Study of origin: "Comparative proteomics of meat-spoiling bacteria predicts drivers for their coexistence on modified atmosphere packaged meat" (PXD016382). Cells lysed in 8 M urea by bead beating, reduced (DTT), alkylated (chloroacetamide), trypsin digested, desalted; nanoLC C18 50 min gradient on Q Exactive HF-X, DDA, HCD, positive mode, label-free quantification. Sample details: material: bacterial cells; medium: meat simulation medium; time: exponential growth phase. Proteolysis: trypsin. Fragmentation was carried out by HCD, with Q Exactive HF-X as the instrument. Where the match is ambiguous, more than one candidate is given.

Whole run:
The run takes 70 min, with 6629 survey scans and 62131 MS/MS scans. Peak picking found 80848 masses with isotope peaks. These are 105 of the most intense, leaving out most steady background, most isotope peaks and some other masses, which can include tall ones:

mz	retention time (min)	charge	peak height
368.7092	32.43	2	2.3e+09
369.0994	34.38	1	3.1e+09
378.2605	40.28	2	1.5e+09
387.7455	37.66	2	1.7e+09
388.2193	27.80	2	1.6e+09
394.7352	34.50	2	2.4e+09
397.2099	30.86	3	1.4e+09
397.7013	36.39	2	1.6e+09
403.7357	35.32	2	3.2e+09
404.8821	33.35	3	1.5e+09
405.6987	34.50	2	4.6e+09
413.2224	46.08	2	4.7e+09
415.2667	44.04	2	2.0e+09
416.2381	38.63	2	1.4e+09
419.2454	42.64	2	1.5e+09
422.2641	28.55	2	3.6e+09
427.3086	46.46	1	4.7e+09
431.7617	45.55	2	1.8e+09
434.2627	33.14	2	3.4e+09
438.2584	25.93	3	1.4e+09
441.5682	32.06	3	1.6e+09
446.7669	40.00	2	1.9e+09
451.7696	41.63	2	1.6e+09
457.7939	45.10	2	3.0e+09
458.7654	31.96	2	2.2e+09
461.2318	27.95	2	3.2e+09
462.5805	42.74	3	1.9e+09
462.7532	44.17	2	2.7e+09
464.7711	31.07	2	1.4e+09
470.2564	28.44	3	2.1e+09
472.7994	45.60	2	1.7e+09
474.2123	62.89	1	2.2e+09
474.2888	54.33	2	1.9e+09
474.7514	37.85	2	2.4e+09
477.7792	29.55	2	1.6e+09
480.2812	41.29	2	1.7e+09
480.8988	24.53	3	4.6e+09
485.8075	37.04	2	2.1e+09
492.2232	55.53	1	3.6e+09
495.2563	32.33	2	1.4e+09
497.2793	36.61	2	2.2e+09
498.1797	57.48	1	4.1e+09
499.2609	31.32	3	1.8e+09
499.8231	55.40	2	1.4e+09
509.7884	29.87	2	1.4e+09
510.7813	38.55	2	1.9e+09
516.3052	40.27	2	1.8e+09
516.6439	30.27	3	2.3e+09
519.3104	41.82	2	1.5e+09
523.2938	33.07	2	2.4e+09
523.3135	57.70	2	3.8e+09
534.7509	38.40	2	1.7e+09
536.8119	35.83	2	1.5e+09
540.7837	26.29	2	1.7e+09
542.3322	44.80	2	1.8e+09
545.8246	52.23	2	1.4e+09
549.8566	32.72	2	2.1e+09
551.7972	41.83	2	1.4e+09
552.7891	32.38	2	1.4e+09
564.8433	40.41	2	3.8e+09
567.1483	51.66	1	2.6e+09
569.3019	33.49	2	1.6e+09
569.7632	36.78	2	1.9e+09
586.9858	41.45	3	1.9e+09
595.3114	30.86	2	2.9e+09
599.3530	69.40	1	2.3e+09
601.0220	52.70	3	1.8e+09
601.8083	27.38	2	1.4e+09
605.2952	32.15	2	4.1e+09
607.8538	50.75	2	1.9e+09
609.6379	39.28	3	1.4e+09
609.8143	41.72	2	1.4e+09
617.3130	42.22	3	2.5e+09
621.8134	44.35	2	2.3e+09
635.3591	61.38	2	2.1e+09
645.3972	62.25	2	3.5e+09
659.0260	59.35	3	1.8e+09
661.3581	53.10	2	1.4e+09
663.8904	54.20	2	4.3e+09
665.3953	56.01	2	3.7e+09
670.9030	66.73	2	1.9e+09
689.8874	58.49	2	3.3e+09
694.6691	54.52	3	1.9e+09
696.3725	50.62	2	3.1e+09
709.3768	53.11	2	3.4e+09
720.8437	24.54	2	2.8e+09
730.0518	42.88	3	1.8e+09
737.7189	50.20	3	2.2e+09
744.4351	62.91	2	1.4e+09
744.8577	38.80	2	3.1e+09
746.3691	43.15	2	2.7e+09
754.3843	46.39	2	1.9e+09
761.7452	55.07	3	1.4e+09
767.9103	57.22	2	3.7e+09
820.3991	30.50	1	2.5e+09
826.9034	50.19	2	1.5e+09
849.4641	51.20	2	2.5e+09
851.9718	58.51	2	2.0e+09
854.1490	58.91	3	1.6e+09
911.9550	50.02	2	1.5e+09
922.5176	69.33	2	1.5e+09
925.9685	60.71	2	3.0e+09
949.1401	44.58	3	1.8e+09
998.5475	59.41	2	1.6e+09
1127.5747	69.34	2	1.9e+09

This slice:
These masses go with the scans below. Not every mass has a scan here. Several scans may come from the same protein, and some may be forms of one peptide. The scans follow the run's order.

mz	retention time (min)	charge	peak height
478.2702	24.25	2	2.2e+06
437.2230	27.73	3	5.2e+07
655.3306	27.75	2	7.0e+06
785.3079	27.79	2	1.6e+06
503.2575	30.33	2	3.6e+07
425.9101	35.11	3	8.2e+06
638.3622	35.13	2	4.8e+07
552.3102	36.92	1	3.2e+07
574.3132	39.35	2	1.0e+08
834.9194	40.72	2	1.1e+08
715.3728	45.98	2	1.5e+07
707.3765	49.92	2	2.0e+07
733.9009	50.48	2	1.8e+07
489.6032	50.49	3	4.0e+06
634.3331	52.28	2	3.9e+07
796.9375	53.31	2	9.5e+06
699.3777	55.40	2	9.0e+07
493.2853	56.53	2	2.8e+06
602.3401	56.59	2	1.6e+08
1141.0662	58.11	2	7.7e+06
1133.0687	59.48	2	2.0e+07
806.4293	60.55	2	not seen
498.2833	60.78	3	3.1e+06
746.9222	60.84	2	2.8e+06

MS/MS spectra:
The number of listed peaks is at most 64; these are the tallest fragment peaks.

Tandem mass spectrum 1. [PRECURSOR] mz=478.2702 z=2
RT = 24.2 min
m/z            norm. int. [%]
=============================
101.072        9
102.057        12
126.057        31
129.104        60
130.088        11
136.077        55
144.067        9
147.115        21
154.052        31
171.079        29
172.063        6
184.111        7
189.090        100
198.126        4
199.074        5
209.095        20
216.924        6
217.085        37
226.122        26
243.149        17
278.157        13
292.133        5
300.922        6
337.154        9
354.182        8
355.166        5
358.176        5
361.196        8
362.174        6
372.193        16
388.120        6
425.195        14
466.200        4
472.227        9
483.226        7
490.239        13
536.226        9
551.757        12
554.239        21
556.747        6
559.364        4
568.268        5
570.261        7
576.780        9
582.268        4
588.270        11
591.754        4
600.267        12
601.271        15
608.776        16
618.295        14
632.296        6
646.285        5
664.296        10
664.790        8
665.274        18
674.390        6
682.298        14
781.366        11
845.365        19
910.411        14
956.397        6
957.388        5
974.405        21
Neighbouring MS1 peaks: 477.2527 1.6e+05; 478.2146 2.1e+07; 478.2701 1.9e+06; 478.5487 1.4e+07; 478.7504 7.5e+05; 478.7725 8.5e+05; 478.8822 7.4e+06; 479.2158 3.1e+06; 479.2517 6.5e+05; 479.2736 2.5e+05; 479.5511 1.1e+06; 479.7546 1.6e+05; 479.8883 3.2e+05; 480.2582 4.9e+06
Sequence: [Gln->pyro-Glu]-QAVDQGVKK, 45%
Fragment ions:
mz,ion
101.072,Imm-Q
130.088,y(1)-NH3
147.115,y(1)
559.364,y(5)
664.296,b(7)-NH3
674.390,y(6)

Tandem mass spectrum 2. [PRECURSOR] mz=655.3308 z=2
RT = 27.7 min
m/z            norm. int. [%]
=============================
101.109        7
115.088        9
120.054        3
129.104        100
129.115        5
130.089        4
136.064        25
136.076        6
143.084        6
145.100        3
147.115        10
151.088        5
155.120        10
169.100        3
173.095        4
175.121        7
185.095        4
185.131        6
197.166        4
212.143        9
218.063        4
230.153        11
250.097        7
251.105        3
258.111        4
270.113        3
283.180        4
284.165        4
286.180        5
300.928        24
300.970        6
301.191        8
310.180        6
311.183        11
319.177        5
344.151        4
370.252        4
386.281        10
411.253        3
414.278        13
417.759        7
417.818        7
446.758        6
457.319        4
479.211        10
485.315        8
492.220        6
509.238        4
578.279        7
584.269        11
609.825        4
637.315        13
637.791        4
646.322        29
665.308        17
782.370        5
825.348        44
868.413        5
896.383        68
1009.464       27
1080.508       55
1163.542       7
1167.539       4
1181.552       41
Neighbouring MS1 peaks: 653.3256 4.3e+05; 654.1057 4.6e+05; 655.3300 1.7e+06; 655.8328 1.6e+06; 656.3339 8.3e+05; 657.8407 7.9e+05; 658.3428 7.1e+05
Sequence: KTALAC[Carbamidomethyl]SVC[Carbamidomethyl]GSR, 99%
Fragment ions:
mz,ion
101.109,a(1)
129.115,Imm-R
145.100,internal-TA-CO
173.095,internal-TA
175.121,y(1)
185.131,internal-AL
212.143,b(2)-H2O
218.063,internal-C[Carbamidomethyl]G
230.153,b(2)
283.180,b(3)-H2O
284.165,b(3)-NH3
286.180,internal-TAL
301.191,b(3)
319.177,y(3)
386.281,a(4)
414.278,b(4)
457.319,a(5)
479.211,y(4)
485.315,b(5)
578.279,y(5)
646.322,p-H2O^2
665.308,y(6)
825.348,y(7)
896.383,y(8)
1009.464,y(9)
1080.508,y(10)
1163.542,y(11)-H2O
1181.552,y(11)

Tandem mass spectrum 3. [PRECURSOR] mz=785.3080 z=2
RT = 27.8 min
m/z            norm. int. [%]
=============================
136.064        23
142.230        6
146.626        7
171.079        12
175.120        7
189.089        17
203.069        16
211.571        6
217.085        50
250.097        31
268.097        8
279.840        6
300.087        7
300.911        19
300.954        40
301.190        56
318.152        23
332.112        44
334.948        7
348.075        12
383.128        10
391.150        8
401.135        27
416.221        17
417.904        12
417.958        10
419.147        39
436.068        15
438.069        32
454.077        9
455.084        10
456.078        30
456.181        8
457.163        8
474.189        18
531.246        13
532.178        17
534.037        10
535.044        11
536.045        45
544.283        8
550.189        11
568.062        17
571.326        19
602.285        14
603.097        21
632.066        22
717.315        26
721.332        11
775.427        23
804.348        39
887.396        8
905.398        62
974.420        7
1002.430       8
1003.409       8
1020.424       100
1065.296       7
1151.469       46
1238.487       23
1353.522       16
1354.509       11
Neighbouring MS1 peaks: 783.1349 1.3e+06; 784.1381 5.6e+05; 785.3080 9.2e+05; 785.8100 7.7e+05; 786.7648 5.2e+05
Sequence: TDDSMDTSDADDGPK, 99%
Fragment ions:
mz,ion
189.089,a(2)
203.069,internal-DS
217.085,b(2)
301.190,y(3)
332.112,b(3)
391.150,a(4)
401.135,b(4)-H2O
416.221,y(4)
419.147,b(4)
531.246,y(5)
532.178,b(5)-H2O
550.189,b(5)
602.285,y(6)
717.315,y(7)
804.348,y(8)
887.396,y(9)-H2O
905.398,y(9)
1003.409,y(10)-NH3
1020.424,y(10)
1151.469,y(11)
1238.487,y(12)
1353.522,y(13)

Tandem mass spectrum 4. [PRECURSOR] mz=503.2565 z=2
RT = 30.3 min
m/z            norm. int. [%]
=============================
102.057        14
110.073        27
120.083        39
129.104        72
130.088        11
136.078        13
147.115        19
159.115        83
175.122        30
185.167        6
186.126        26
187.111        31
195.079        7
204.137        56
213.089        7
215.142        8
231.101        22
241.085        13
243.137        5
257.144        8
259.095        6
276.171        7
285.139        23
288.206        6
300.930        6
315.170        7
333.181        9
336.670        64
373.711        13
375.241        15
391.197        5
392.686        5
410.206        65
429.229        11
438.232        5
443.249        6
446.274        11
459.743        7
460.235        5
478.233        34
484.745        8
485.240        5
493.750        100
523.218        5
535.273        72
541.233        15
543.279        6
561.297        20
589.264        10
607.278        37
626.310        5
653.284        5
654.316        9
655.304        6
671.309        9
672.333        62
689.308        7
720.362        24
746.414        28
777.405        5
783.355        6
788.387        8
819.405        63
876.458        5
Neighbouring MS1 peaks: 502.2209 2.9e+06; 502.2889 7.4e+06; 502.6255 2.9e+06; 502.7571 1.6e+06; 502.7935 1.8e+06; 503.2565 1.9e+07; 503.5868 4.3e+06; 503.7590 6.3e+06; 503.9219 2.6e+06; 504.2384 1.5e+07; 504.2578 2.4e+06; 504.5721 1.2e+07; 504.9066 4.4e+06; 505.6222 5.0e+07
Sequence: SVFHC[Carbamidomethyl]VTR, 99%
Fragment ions:
mz,ion
110.073,Imm-H
120.083,Imm-F
159.115,a(2)
175.122,y(1)
187.111,b(2)
257.144,internal-FH-CO
276.171,y(2)
285.139,internal-FH
336.670,y(5)^2
375.241,y(3)
410.206,y(6)^2
459.743,y(7)^2
535.273,y(4)
655.304,y(5)-NH3
672.333,y(5)
819.405,y(6)

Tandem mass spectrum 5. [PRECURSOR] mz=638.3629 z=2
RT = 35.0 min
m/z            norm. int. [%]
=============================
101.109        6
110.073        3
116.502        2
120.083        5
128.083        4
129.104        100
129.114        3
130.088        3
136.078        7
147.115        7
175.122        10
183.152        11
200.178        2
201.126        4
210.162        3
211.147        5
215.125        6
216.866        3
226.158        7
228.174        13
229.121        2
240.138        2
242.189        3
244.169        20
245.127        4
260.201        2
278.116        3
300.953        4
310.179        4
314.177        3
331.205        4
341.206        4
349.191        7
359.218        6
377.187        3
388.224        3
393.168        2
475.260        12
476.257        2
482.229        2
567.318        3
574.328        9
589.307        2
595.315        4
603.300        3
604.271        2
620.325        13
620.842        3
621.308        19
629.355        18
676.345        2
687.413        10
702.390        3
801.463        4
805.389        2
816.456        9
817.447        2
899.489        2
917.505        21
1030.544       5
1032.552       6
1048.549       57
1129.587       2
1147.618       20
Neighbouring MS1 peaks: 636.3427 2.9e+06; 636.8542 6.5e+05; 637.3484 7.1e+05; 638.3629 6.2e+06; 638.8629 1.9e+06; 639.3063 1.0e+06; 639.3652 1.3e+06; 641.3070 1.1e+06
Sequence: KVMTELVSGSPK, 99%
Fragment ions:
mz,ion
101.109,a(1)
129.104,y(1)-H2O
130.088,y(1)-NH3
147.115,y(1)
200.178,a(2)
210.162,b(2)-H2O
211.147,b(2)-NH3
226.158,y(2)-H2O
228.174,b(2)
244.169,y(2)
314.177,y(3)-NH3
331.205,y(3)
341.206,b(3)-H2O
359.218,b(3)
388.224,y(4)
475.260,y(5)
574.328,y(6)
589.307,b(5)
629.355,p-H2O^2
687.413,y(7)
702.390,b(6)
801.463,b(7)
816.456,y(8)
899.489,y(9)-H2O
917.505,y(9)
1030.544,y(10)-H2O
1032.552,b(10)
1048.549,y(10)
1147.618,y(11)

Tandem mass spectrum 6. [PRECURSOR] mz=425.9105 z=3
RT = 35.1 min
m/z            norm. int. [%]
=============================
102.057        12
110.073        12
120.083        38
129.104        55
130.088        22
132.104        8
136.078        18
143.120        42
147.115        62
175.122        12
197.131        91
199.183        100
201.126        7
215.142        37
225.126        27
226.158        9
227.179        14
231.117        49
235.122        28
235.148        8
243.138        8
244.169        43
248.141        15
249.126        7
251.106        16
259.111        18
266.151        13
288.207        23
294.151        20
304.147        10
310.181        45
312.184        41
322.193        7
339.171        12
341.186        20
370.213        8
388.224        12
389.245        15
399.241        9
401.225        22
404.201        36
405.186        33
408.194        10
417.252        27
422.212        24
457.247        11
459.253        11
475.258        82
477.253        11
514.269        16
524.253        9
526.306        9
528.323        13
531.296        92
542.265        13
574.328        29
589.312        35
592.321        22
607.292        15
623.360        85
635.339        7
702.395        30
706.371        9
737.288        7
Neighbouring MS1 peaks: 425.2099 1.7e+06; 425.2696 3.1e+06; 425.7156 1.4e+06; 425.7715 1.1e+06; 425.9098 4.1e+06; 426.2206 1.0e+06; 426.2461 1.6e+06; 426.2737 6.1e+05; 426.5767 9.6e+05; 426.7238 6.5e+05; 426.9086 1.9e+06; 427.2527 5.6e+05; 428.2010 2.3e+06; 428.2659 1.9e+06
The same neutral mass as scan 5, in a different charge state and at about the same time. Shared peaks include that scan's b(5), b(6), y(1), y(2), y(4), y(5) and y(6).
Sequence: KVMTELVSGSPK, 99%
Fragment ions:
mz,ion
102.057,Imm-E
129.104,y(1)-H2O
130.088,y(1)-NH3
147.115,y(1)
226.158,y(2)-H2O
244.169,y(2)
370.213,y(4)-H2O
388.224,y(4)
457.247,y(5)-H2O
459.253,y(9)^2
475.258,y(5)
574.328,y(6)
589.312,b(5)
702.395,b(6)

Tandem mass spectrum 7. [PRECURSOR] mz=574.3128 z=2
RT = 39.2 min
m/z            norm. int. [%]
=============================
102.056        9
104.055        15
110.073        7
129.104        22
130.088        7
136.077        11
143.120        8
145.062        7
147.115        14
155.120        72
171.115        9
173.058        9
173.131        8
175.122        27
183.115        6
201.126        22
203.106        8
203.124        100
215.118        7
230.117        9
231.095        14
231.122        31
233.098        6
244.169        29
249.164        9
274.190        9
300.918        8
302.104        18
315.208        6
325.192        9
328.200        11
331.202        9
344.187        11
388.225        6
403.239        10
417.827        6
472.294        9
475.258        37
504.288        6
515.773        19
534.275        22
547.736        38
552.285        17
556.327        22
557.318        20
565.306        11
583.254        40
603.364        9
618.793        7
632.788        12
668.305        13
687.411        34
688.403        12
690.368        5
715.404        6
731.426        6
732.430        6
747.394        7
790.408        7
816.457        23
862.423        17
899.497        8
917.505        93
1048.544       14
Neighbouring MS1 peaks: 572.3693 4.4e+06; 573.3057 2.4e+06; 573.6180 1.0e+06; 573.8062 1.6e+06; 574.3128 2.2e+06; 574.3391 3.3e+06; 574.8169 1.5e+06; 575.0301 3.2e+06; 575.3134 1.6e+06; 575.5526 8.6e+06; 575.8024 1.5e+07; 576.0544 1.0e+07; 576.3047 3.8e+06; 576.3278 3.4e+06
Compared with scan 6, this peptide measures about 128.10 Da lighter. The peaks in common include that scan's y(1), y(2), y(4) and y(5).
Sequence: VMTELVSGSPK, 99%
Fragment ions:
mz,ion
102.056,Imm-E
104.055,Imm-M
129.104,y(1)-H2O
130.088,y(1)-NH3
147.115,y(1)
203.124,a(2)
231.122,b(2)
244.169,y(2)
331.202,y(3)
344.187,internal-TEL
388.225,y(4)
475.258,y(5)
515.773,y(10)-H2O^2
565.306,p-H2O^2
687.411,y(7)
816.457,y(8)
899.497,y(9)-H2O
917.505,y(9)
1048.544,y(10)

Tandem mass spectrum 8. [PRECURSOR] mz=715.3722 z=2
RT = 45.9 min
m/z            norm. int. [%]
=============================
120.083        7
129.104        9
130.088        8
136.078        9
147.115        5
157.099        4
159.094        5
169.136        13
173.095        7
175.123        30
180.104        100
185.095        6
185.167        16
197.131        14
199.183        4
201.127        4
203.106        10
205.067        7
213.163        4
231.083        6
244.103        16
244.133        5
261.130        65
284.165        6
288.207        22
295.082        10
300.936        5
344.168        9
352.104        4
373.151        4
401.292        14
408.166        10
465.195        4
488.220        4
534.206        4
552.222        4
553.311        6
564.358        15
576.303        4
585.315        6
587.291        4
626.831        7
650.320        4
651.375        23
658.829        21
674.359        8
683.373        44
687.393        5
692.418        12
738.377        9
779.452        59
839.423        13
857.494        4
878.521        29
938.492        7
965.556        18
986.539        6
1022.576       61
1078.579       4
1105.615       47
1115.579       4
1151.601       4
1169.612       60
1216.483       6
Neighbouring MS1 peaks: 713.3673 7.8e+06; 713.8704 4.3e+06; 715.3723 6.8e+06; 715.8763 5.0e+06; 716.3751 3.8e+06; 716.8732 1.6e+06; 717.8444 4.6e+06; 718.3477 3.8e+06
Sequence: LM[Oxidation]M[Oxidation]GSVSQYIIR, 99%
Fragment ions:
mz,ion
136.078,Imm-Y
175.123,y(1)
197.131,b(2)-CH4SO
205.067,internal-M[Oxidation]G
244.133,internal-GSV
261.130,b(2)
288.207,y(2)
295.082,internal-M[Oxidation]M[Oxidation]
344.168,b(3)-CH4SO
352.104,internal-M[Oxidation]M[Oxidation]G
401.292,y(3)
408.166,b(3)
465.195,b(4)
488.220,b(5)-CH4SO
552.222,b(5)
553.311,y(10)-CH4SO^2
564.358,y(4)
576.303,y(10)-H2O^2
585.315,y(10)^2
587.291,b(6)-CH4SO
626.831,y(11)-CH4SO^2
650.320,y(11)-NH3^2
658.829,y(11)^2
683.373,p-CH4SO^2
692.418,y(5)
779.452,y(6)
878.521,y(7)
965.556,y(8)
1022.576,y(9)
1105.615,y(10)-CH4SO
1151.601,y(10)-H2O
1169.612,y(10)

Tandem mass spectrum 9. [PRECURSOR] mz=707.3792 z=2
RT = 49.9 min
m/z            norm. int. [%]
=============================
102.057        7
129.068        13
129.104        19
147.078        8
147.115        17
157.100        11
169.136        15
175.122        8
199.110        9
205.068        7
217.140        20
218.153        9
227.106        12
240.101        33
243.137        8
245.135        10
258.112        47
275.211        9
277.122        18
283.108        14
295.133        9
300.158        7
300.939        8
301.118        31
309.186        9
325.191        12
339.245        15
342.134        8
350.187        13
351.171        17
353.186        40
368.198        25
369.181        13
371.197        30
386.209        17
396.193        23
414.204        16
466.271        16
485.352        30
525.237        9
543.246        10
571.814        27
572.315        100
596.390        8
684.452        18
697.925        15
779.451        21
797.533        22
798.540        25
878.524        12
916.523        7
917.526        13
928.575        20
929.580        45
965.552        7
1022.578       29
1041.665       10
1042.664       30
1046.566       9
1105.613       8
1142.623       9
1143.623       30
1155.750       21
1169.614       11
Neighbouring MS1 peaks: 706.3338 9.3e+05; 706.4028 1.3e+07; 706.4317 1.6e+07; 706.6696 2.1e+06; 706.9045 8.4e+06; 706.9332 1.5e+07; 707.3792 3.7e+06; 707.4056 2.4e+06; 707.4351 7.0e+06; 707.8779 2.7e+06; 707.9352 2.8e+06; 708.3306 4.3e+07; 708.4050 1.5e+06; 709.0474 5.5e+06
Compared with scan 8, this peptide measures about 15.99 Da lighter. Shared peaks include scan 8's y(1), y(6), y(7), y(8), y(9) and y(10).
Sequence: LMM[Oxidation]GSVSQYIIR, 90%
Fragment ions:
mz,ion
175.122,y(1)
217.140,a(2)
245.135,b(2)
779.451,y(6)
878.524,y(7)
965.552,y(8)
1022.578,y(9)
1105.613,y(10)-CH4SO
1169.614,y(10)

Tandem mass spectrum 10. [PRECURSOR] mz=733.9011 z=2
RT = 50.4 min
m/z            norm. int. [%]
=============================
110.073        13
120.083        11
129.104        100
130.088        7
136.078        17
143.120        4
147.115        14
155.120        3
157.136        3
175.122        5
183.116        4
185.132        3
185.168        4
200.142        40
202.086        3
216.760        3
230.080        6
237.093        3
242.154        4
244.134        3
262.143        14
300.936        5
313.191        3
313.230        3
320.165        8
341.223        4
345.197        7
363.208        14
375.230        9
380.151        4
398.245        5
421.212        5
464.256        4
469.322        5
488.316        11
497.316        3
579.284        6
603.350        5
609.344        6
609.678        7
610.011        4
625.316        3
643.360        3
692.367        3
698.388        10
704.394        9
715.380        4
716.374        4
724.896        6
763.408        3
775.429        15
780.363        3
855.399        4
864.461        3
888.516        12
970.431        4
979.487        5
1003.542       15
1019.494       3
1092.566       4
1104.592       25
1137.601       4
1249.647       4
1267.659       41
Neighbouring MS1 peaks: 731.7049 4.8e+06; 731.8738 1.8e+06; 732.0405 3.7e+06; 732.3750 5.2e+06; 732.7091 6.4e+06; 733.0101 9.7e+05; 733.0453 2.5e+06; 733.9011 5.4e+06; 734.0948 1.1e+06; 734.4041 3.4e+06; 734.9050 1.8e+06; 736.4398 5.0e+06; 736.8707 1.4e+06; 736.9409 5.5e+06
Sequence: AKYTDLATDILDK, 99%
Fragment ions:
mz,ion
129.104,y(1)-H2O
130.088,y(1)-NH3
136.078,Imm-Y
147.115,y(1)
157.136,internal-LA-CO
183.116,b(2)-NH3
185.132,internal-LA
200.142,b(2)
244.134,y(2)-H2O
262.143,y(2)
345.197,b(3)-H2O
363.208,b(3)
375.230,y(3)
380.151,internal-YTD
464.256,b(4)
488.316,y(4)
579.284,b(5)
603.350,y(5)
692.367,b(6)
698.388,y(12)^2
704.394,y(6)
724.896,p-H2O^2
763.408,b(7)
775.429,y(7)
864.461,b(8)
888.516,y(8)
979.487,b(9)
1003.542,y(9)
1092.566,b(10)
1104.592,y(10)
1249.647,y(11)-H2O
1267.659,y(11)

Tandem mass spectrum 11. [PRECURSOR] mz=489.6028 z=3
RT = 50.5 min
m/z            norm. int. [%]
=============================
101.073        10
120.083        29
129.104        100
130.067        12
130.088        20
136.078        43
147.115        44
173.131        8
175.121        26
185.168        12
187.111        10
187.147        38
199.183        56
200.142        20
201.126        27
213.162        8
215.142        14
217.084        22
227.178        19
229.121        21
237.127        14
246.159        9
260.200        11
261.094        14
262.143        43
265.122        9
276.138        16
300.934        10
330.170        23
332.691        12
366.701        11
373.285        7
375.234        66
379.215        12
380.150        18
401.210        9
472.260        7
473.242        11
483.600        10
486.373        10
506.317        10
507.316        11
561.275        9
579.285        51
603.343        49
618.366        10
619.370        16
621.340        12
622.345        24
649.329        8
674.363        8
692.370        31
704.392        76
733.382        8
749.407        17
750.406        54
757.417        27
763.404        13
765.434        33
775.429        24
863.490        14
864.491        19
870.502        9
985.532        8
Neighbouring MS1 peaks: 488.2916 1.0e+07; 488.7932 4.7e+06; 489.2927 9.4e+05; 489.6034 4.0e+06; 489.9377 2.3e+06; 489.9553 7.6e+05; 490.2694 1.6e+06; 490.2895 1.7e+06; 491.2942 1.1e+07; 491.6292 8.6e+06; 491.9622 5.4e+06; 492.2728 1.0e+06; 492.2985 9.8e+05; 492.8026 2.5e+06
The same neutral mass as scan 10, at another charge and at about the same time. Shared peaks include that scan's b(5), b(6), b(7), y(1), y(2), y(5), y(6) and y(7).
Sequence: AKYTDLATDILDK, 99%
Fragment ions:
mz,ion
129.104,y(1)-H2O
130.088,y(1)-NH3
136.078,Imm-Y
147.115,y(1)
200.142,b(2)
262.143,y(2)
330.170,internal-TDL
379.215,y(7)-H2O^2
380.150,internal-YTD
401.210,internal-TDLA
483.600,p-H2O^3
561.275,b(5)-H2O
579.285,b(5)
603.343,y(5)
674.363,b(6)-H2O
692.370,b(6)
704.392,y(6)
757.417,y(7)-H2O
763.404,b(7)
775.429,y(7)
870.502,y(8)-H2O
985.532,y(9)-H2O

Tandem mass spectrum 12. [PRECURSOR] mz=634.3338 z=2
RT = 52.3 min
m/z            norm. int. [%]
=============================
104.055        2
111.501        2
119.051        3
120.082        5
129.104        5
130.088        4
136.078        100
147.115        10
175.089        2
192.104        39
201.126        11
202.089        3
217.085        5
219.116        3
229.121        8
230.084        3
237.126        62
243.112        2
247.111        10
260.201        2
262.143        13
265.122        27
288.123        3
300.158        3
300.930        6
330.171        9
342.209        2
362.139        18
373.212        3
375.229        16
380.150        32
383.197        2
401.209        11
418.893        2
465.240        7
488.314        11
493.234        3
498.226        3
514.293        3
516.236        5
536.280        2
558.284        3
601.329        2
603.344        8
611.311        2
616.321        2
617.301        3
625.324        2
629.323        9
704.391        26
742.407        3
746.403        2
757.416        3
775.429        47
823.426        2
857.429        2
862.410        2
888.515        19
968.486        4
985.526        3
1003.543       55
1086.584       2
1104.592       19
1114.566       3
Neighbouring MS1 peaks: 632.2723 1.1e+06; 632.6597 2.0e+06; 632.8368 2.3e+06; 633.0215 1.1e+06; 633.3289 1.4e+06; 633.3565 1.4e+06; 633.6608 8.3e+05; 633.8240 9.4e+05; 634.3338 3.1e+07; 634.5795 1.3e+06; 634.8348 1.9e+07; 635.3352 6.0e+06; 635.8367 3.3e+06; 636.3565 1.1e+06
Against scan 11, the neutral mass is about 199.13 Da lighter. Recurring here: scan 11's y(1), y(2), y(5), y(6) and y(7). Moved by the same mass: that scan's b(5) to 380.150 (b(3) here), b(6) to 493.234 (b(4) here).
Sequence: YTDLATDILDK, 99%
Fragment ions:
mz,ion
129.104,y(1)-H2O
130.088,y(1)-NH3
136.078,Imm-Y
147.115,y(1)
201.126,internal-DL-CO
217.085,internal-TD
229.121,internal-DL
237.126,a(2)
247.111,b(2)-H2O
262.143,y(2)
265.122,b(2)
288.123,internal-ATD
300.158,internal-DLA
330.171,internal-TDL
342.209,internal-DIL
362.139,b(3)-H2O
375.229,y(3)
380.150,b(3)
401.209,internal-TDLA
465.240,a(4)
488.314,y(4)
493.234,b(4)
603.344,y(5)
625.324,p-H2O^2
704.391,y(6)
757.416,y(7)-H2O
775.429,y(7)
888.515,y(8)
985.526,y(9)-H2O
1003.543,y(9)
1086.584,y(10)-H2O
1104.592,y(10)

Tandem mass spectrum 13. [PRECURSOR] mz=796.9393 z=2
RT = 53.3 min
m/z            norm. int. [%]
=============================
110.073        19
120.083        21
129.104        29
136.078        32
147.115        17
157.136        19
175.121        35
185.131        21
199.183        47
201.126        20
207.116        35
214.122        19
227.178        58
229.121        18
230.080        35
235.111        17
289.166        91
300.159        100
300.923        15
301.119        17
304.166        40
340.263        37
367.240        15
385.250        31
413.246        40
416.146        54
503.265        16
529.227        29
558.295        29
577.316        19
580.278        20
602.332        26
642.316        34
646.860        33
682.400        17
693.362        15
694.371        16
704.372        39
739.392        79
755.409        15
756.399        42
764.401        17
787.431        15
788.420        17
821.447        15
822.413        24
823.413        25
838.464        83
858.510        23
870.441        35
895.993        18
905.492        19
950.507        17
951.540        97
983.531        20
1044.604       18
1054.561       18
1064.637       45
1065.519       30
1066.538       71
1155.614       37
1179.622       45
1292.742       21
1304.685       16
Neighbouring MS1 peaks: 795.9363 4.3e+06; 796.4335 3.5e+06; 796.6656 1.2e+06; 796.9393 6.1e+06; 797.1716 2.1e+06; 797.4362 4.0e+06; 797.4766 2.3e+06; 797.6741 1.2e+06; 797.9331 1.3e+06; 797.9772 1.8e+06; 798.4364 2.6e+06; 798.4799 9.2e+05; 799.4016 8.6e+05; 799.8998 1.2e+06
Sequence: NDADLLIVHVVDNR, 90%
Fragment ions:
mz,ion
110.073,Imm-H
175.121,y(1)
230.080,b(2)
289.166,y(2)
300.159,internal-ADL
301.119,b(3)
340.263,internal-LLI
413.246,internal-ADLL
416.146,b(4)
503.265,y(4)
529.227,b(5)
602.332,y(5)
642.316,b(6)
682.400,y(12)^2
739.392,y(6)
755.409,b(7)
788.420,p-NH3^2
821.447,y(7)-NH3
838.464,y(7)
951.540,y(8)
1064.637,y(9)
1292.742,y(11)
1304.685,b(12)

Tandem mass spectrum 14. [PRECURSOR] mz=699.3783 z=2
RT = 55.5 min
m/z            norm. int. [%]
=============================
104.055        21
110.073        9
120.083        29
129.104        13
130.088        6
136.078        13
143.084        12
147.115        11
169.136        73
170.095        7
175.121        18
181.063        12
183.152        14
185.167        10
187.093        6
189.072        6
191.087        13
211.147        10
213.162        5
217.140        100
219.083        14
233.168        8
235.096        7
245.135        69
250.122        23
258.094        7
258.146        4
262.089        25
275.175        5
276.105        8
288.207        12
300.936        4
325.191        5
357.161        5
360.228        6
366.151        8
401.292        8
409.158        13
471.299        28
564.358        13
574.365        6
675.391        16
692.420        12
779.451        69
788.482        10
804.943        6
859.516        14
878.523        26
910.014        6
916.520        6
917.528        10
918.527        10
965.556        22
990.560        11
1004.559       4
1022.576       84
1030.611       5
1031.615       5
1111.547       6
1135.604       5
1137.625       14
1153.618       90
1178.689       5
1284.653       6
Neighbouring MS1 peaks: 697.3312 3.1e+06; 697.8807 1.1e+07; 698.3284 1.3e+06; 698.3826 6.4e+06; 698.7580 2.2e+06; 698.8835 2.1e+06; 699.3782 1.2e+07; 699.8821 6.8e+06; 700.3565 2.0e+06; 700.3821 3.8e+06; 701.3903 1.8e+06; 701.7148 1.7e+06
Against scan 9, this peptide measures about 16.00 Da lighter. Shared peaks include that scan's b(2), y(1), y(6), y(7), y(8) and y(9). Shifted by that mass: that scan's y(10) to 1153.618.
Sequence: LMMGSVSQYIIR, 99%
Fragment ions:
mz,ion
104.055,Imm-M
136.078,Imm-Y
175.121,y(1)
189.072,internal-MG
217.140,a(2)
245.135,b(2)
258.094,internal-MGS-H2O
276.105,internal-MGS
288.207,y(2)
401.292,y(3)
564.358,y(4)
675.391,y(5)-NH3
692.420,y(5)
779.451,y(6)
878.523,y(7)
965.556,y(8)
1004.559,y(9)-H2O
1022.576,y(9)
1135.604,y(10)-H2O
1153.618,y(10)
1284.653,y(11)
Likely interfering peptide: NM[Oxidation]FMALGFPVQK (2+, m/z 699.86): y(1) 147.115, b(2) 262.089, y(2) 275.175, b(3) 409.158, y(4) 471.299, y(7) 788.482, y(8) 859.516, y(9) 990.560, y(10) 1137.625

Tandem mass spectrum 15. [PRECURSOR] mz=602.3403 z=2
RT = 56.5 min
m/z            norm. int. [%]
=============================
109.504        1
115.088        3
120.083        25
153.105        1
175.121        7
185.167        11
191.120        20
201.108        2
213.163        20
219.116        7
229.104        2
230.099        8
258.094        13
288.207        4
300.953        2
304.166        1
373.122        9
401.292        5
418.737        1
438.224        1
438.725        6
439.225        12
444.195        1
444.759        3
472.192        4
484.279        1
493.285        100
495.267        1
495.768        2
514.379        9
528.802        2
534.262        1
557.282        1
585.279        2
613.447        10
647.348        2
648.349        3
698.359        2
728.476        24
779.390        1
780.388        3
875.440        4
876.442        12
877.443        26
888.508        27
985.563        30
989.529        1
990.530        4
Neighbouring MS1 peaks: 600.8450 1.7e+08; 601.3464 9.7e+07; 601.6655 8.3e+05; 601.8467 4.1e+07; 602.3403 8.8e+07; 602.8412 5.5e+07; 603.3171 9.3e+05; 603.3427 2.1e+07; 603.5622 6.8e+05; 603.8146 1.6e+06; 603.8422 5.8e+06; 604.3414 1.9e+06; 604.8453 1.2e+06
Sequence: FAPC[Carbamidomethyl]DVLIIR, 99%
Fragment ions:
mz,ion
120.083,Imm-F
175.121,y(1)
185.167,internal-VL-CO
191.120,a(2)
201.108,b(2)-H2O
213.163,internal-VL
219.116,b(2)
230.099,internal-PC[Carbamidomethyl]-CO
258.094,internal-PC[Carbamidomethyl]
288.207,y(2)
373.122,internal-PC[Carbamidomethyl]D
401.292,y(3)
444.759,y(7)^2
472.192,internal-PC[Carbamidomethyl]DV
484.279,y(8)-H2O^2
493.285,y(8)^2
514.379,y(4)
528.802,y(9)^2
585.279,internal-PC[Carbamidomethyl]DVL
613.447,y(5)
698.359,internal-PC[Carbamidomethyl]DVLI
728.476,y(6)
888.508,y(7)
985.563,y(8)

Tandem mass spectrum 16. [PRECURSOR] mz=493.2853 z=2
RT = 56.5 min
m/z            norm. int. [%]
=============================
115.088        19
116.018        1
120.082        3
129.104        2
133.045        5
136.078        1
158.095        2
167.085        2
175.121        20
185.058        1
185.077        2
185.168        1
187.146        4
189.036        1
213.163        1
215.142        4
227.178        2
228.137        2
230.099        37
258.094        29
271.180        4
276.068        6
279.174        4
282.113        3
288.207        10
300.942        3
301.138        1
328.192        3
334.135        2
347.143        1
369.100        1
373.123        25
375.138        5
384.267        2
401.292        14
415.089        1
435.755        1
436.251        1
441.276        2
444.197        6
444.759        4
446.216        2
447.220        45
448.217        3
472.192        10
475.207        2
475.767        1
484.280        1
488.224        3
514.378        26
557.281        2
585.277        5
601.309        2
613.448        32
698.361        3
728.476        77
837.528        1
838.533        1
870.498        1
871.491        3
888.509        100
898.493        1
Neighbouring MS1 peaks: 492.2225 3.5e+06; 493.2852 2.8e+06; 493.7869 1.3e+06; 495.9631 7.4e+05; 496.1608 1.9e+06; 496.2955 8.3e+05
Relative to scan 15, the neutral mass is about 218.11 Da lighter. Recurring here: scan 15's y(1), y(2), y(3), y(4), y(5), y(6), y(7) and y(7)^2.
Sequence: PC[Carbamidomethyl]DVLIIR, 99%
Fragment ions:
mz,ion
133.045,Imm-C(cam)
158.095,y(1)-NH3
175.121,y(1)
185.168,internal-VL-CO
213.163,internal-VL
227.178,internal-LI
230.099,a(2)
258.094,b(2)
271.180,y(2)-NH3
276.068,internal-C[Carbamidomethyl]D
288.207,y(2)
328.192,internal-DVL
373.123,b(3)
375.138,internal-C[Carbamidomethyl]DV
384.267,y(3)-NH3
401.292,y(3)
435.755,y(7)-H2O^2
441.276,internal-DVLI
444.197,a(4)
444.759,y(7)^2
472.192,b(4)
484.280,p-H2O^2
488.224,internal-C[Carbamidomethyl]DVL
514.378,y(4)
557.281,a(5)
585.277,b(5)
613.448,y(5)
698.361,b(6)
728.476,y(6)
870.498,y(7)-H2O
888.509,y(7)

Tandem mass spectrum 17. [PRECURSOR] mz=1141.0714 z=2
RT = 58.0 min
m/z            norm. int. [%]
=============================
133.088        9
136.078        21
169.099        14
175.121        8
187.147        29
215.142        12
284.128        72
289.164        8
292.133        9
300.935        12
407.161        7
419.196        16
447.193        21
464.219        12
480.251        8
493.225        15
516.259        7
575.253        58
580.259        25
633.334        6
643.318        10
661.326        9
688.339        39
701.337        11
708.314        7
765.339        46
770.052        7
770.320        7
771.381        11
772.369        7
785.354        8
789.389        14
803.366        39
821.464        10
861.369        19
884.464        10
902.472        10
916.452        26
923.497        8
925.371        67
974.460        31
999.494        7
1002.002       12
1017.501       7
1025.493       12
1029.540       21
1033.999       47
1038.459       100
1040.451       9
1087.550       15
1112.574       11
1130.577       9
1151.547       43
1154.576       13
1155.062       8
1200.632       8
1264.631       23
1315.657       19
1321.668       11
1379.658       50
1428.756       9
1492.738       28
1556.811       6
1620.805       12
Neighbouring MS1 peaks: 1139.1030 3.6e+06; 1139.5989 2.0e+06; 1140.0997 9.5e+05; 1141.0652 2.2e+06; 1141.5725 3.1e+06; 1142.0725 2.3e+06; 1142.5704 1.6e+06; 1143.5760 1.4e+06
Sequence: TLPADYQIDLILC[Carbamidomethyl]GQSGM[Oxidation]NR, 99%
Fragment ions:
mz,ion
136.078,Imm-Y
169.099,internal-PA
175.121,y(1)
187.147,a(2)
215.142,b(2)
284.128,internal-PAD
289.164,y(2)
292.133,internal-YQ
407.161,internal-DYQ
447.193,internal-PADY
480.251,b(5)-H2O
493.225,y(4)
516.259,y(5)-CH4SO
575.253,internal-PADYQ
580.259,y(5)
633.334,a(6)
643.318,b(6)-H2O
661.326,b(6)
688.339,internal-PADYQI
701.337,y(7)-CH4SO
708.314,y(6)
765.339,y(7)
771.381,b(7)-H2O
789.389,b(7)
861.369,y(8)-CH4SO
884.464,b(8)-H2O
902.472,b(8)
925.371,y(8)
974.460,y(9)-CH4SO
999.494,b(9)-H2O
1002.002,y(18)-CH4SO^2
1017.501,b(9)
1025.493,y(18)-NH3^2
1033.999,y(18)^2
1038.459,y(9)
1087.550,y(10)-CH4SO
1112.574,b(10)-H2O
1130.577,b(10)
1151.547,y(10)
1200.632,y(11)-CH4SO
1264.631,y(11)
1315.657,y(12)-CH4SO
1379.658,y(12)
1492.738,y(13)
1556.811,y(14)-CH4SO
1620.805,y(14)

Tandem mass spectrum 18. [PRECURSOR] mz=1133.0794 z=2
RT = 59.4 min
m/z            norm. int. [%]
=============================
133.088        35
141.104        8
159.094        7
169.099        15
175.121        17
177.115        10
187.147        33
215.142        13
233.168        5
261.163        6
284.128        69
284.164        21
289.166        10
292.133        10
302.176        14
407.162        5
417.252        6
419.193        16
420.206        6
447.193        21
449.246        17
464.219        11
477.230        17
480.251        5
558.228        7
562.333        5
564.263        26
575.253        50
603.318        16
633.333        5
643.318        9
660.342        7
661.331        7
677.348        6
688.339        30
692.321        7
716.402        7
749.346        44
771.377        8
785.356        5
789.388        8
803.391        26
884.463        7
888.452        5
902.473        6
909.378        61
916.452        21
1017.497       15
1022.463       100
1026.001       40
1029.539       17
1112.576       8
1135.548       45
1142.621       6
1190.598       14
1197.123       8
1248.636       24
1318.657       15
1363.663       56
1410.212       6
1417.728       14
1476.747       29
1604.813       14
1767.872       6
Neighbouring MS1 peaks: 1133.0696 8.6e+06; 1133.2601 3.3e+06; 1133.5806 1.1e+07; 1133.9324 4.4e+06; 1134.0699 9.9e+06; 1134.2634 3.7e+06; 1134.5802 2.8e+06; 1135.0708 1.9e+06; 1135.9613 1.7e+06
Against scan 17, this peptide measures about 15.98 Da lighter. Shared peaks include scan 17's b(2), b(6), b(7), b(8), b(9), y(1) and y(2). Shifted by that mass: that scan's y(4) to 477.230, y(5) to 564.263, y(6) to 692.321, y(7) to 749.346, y(8) to 909.378.
Sequence: TLPADYQIDLILC[Carbamidomethyl]GQSGMNR, 90%
Fragment ions:
mz,ion
141.104,internal-PA-CO
169.099,internal-PA
175.121,y(1)
187.147,a(2)
215.142,b(2)
284.128,internal-PAD
289.166,y(2)
292.133,internal-YQ
407.162,internal-DYQ
420.206,y(3)
447.193,internal-PADY
477.230,y(4)
480.251,b(5)-H2O
564.263,y(5)
575.253,internal-PADYQ
633.333,a(6)
643.318,b(6)-H2O
661.331,b(6)
688.339,internal-PADYQI
692.321,y(6)
749.346,y(7)
771.377,b(7)-H2O
789.388,b(7)
884.463,b(8)-H2O
902.473,b(8)
909.378,y(8)
1017.497,b(9)
1022.463,y(9)
1026.001,y(18)^2
1112.576,b(10)-H2O
1135.548,y(10)
1248.636,y(11)
1363.663,y(12)
1476.747,y(13)
1604.813,y(14)
1767.872,y(15)

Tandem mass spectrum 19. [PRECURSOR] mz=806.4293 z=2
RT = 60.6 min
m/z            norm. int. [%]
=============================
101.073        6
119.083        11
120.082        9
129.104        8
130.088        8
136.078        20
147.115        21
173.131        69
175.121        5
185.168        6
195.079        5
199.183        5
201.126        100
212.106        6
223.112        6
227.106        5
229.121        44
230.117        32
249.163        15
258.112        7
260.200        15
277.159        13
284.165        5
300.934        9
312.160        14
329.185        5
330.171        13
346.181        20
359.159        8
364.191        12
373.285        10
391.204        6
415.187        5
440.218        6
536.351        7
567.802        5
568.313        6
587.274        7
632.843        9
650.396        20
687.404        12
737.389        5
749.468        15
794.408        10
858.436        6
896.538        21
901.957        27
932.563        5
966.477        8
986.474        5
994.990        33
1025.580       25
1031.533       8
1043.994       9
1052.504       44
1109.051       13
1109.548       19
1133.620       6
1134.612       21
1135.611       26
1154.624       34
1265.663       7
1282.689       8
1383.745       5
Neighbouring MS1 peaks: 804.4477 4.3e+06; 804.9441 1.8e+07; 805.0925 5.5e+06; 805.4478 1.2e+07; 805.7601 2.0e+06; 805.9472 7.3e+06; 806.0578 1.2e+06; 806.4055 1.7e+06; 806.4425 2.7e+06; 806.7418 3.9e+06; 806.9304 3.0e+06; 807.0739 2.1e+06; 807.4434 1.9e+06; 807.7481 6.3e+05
Sequence: DLTQEEFVNYLIK, 99%
Fragment ions:
mz,ion
101.073,Imm-Q
120.082,Imm-F
129.104,y(1)-H2O
130.088,y(1)-NH3
136.078,Imm-Y
147.115,y(1)
201.126,a(2)
212.106,internal-TQ-H2O
229.121,b(2)
230.117,internal-TQ
249.163,internal-YL-CO
258.112,internal-QE
260.200,y(2)
277.159,internal-YL
312.160,b(3)-H2O
330.171,b(3)
359.159,internal-TQE
373.285,y(3)
391.204,internal-NYL
440.218,b(4)-H2O
536.351,y(4)
587.274,b(5)
632.843,y(10)-H2O^2
650.396,y(5)
749.468,y(6)
896.538,y(7)
1025.580,y(8)
1154.624,y(9)
1265.663,y(10)-NH3
1282.689,y(10)
1383.745,y(11)

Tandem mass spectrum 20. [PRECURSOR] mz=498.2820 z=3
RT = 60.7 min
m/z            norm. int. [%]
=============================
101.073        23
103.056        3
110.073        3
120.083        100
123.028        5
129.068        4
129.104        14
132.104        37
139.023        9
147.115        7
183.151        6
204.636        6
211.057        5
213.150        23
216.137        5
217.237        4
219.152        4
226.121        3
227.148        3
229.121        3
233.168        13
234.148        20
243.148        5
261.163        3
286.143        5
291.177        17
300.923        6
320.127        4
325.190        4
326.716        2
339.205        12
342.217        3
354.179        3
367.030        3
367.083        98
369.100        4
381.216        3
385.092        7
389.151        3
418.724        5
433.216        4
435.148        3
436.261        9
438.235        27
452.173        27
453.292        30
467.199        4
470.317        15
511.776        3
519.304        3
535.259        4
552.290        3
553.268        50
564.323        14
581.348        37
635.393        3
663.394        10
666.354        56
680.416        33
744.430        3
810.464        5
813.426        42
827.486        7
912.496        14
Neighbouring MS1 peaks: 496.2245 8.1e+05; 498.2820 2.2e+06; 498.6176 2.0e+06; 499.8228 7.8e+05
Sequence: KNPIQVFIDGFSK, 99%
Fragment ions:
mz,ion
101.073,Imm-Q
120.083,Imm-F
129.104,y(1)-H2O
147.115,y(1)
216.137,y(2)-H2O
226.121,b(2)-NH3
227.148,b(4)^2
229.121,internal-ID
233.168,internal-FI-CO
234.148,y(2)
243.148,b(2)
261.163,internal-FI
286.143,internal-IDG
291.177,b(5)^2
320.127,internal-DGF
325.190,internal-NPI
339.205,internal-PIQ
381.216,y(3)
433.216,internal-FIDG
436.261,b(4)-NH3
438.235,y(4)
453.292,b(4)
511.776,y(9)-H2O^2
519.304,b(9)-H2O^2
535.259,y(5)-H2O
553.268,y(5)
564.323,b(5)-NH3
581.348,b(5)
663.394,b(6)-NH3
666.354,y(6)
680.416,b(6)
810.464,b(7)-NH3
813.426,y(7)
827.486,b(7)
912.496,y(8)

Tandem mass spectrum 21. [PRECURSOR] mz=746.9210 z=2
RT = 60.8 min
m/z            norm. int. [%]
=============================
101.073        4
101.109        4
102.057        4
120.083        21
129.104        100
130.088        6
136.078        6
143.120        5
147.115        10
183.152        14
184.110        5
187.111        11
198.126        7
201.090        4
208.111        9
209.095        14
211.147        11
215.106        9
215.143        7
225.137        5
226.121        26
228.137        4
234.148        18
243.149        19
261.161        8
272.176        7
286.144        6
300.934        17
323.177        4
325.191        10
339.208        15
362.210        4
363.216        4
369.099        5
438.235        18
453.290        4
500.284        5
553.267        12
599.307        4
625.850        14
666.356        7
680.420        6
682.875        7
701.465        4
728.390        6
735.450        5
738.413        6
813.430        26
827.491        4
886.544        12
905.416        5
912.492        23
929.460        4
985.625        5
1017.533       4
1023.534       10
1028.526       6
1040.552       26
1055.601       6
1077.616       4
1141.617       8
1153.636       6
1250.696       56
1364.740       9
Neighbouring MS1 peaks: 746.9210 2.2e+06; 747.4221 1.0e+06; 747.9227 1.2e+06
Same neutral mass as scan 20, in a different charge state and at about the same time. Recurring here: that scan's b(7), y(1), y(2), y(4), y(5), y(6), y(7) and y(8).
Sequence: KNPIQVFIDGFSK, 99%
Fragment ions:
mz,ion
101.073,Imm-Q
101.109,a(1)
120.083,Imm-F
129.104,y(1)-H2O
130.088,y(1)-NH3
147.115,y(1)
183.152,internal-PI-CO
211.147,internal-PI
225.137,b(2)-H2O
226.121,b(2)-NH3
228.137,internal-QV
234.148,y(2)
243.149,b(2)
261.161,internal-FI
286.144,internal-IDG
323.177,b(3)-NH3
325.191,internal-NPI
339.208,internal-PIQ
438.235,y(4)
453.290,b(4)
553.267,y(5)
625.850,y(11)^2
666.356,y(6)
680.420,b(6)
682.875,y(12)^2
738.413,p-NH3^2
813.430,y(7)
827.491,b(7)
912.492,y(8)
1023.534,y(9)-NH3
1040.552,y(9)
1055.601,b(9)
1153.636,y(10)
1250.696,y(11)
1364.740,y(12)

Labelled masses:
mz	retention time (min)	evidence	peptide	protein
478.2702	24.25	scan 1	[Gln->pyro-Glu]-QAVDQGVKK (only a guess)	Universal stress protein (A0AAW9JWV2), if the peptide is right
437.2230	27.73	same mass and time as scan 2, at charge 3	KTALAC[Carbamidomethyl]SVC[Carbamidomethyl]GSR	rpmG
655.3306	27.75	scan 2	KTALAC[Carbamidomethyl]SVC[Carbamidomethyl]GSR	rpmG
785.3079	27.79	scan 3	TDDSMDTSDADDGPK	PTS transporter subunit EIIC (A0AAW9K488)
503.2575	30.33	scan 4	SVFHC[Carbamidomethyl]VTR	PTS transporter subunit EIIC (A0AAW9K488)
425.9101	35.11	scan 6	KVMTELVSGSPK	Universal stress protein (A0AAW9JWV2)
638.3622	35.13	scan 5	KVMTELVSGSPK	Universal stress protein (A0AAW9JWV2)
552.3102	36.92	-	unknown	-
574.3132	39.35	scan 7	VMTELVSGSPK	Universal stress protein (A0AAW9JWV2)
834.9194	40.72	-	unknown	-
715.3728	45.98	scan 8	LM[Oxidation]M[Oxidation]GSVSQYIIR	Universal stress protein (A0AAW9JWV2)
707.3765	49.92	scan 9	LMM[Oxidation]GSVSQYIIR	Universal stress protein (A0AAW9JWV2)
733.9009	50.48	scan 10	AKYTDLATDILDK	PTS transporter subunit EIIC (A0AAW9K488)
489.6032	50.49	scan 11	AKYTDLATDILDK	PTS transporter subunit EIIC (A0AAW9K488)
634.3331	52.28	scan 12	YTDLATDILDK	PTS transporter subunit EIIC (A0AAW9K488)
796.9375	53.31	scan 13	NDADLLIVHVVDNR	Universal stress protein (A0AAW9JWV2)
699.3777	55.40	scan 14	LMMGSVSQYIIR	Universal stress protein (A0AAW9JWV2)
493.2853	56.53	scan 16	PC[Carbamidomethyl]DVLIIR	Universal stress protein (A0AAW9JWV2)
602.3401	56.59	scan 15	FAPC[Carbamidomethyl]DVLIIR	Universal stress protein (A0AAW9JWV2)
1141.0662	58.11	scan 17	TLPADYQIDLILC[Carbamidomethyl]GQSGM[Oxidation]NR	Universal stress protein (A0AAW9JWV2)
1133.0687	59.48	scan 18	TLPADYQIDLILC[Carbamidomethyl]GQSGMNR	Universal stress protein (A0AAW9JWV2)
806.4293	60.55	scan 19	DLTQEEFVNYLIK	cdaA
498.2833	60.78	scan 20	KNPIQVFIDGFSK	cdaA
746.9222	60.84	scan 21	KNPIQVFIDGFSK	cdaA

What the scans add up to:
- Scans 3, 4, 10, 11 and 12: 4 peptides of PTS transporter subunit EIIC (RAK27_12905, A0AAW9K488). These scans cover residues 2-14, 23-30 and 85-99 of its 474 residues.
- Scans 5, 6, 7, 8, 9, 13, 14, 15, 16, 17 and 18: 7 peptides of Universal stress protein (RAK27_15665, A0AAW9JWV2). These scans cover residues 35-48, 87-98, 104-123 and 127-148 of its 157 residues. Scan 1 may belong here too.
- Scans 19, 20 and 21: 2 peptides of Diadenylate cyclase (cdaA, A0AAW9K5A5). These scans cover residues 240-252 and 263-275 of its 280 residues.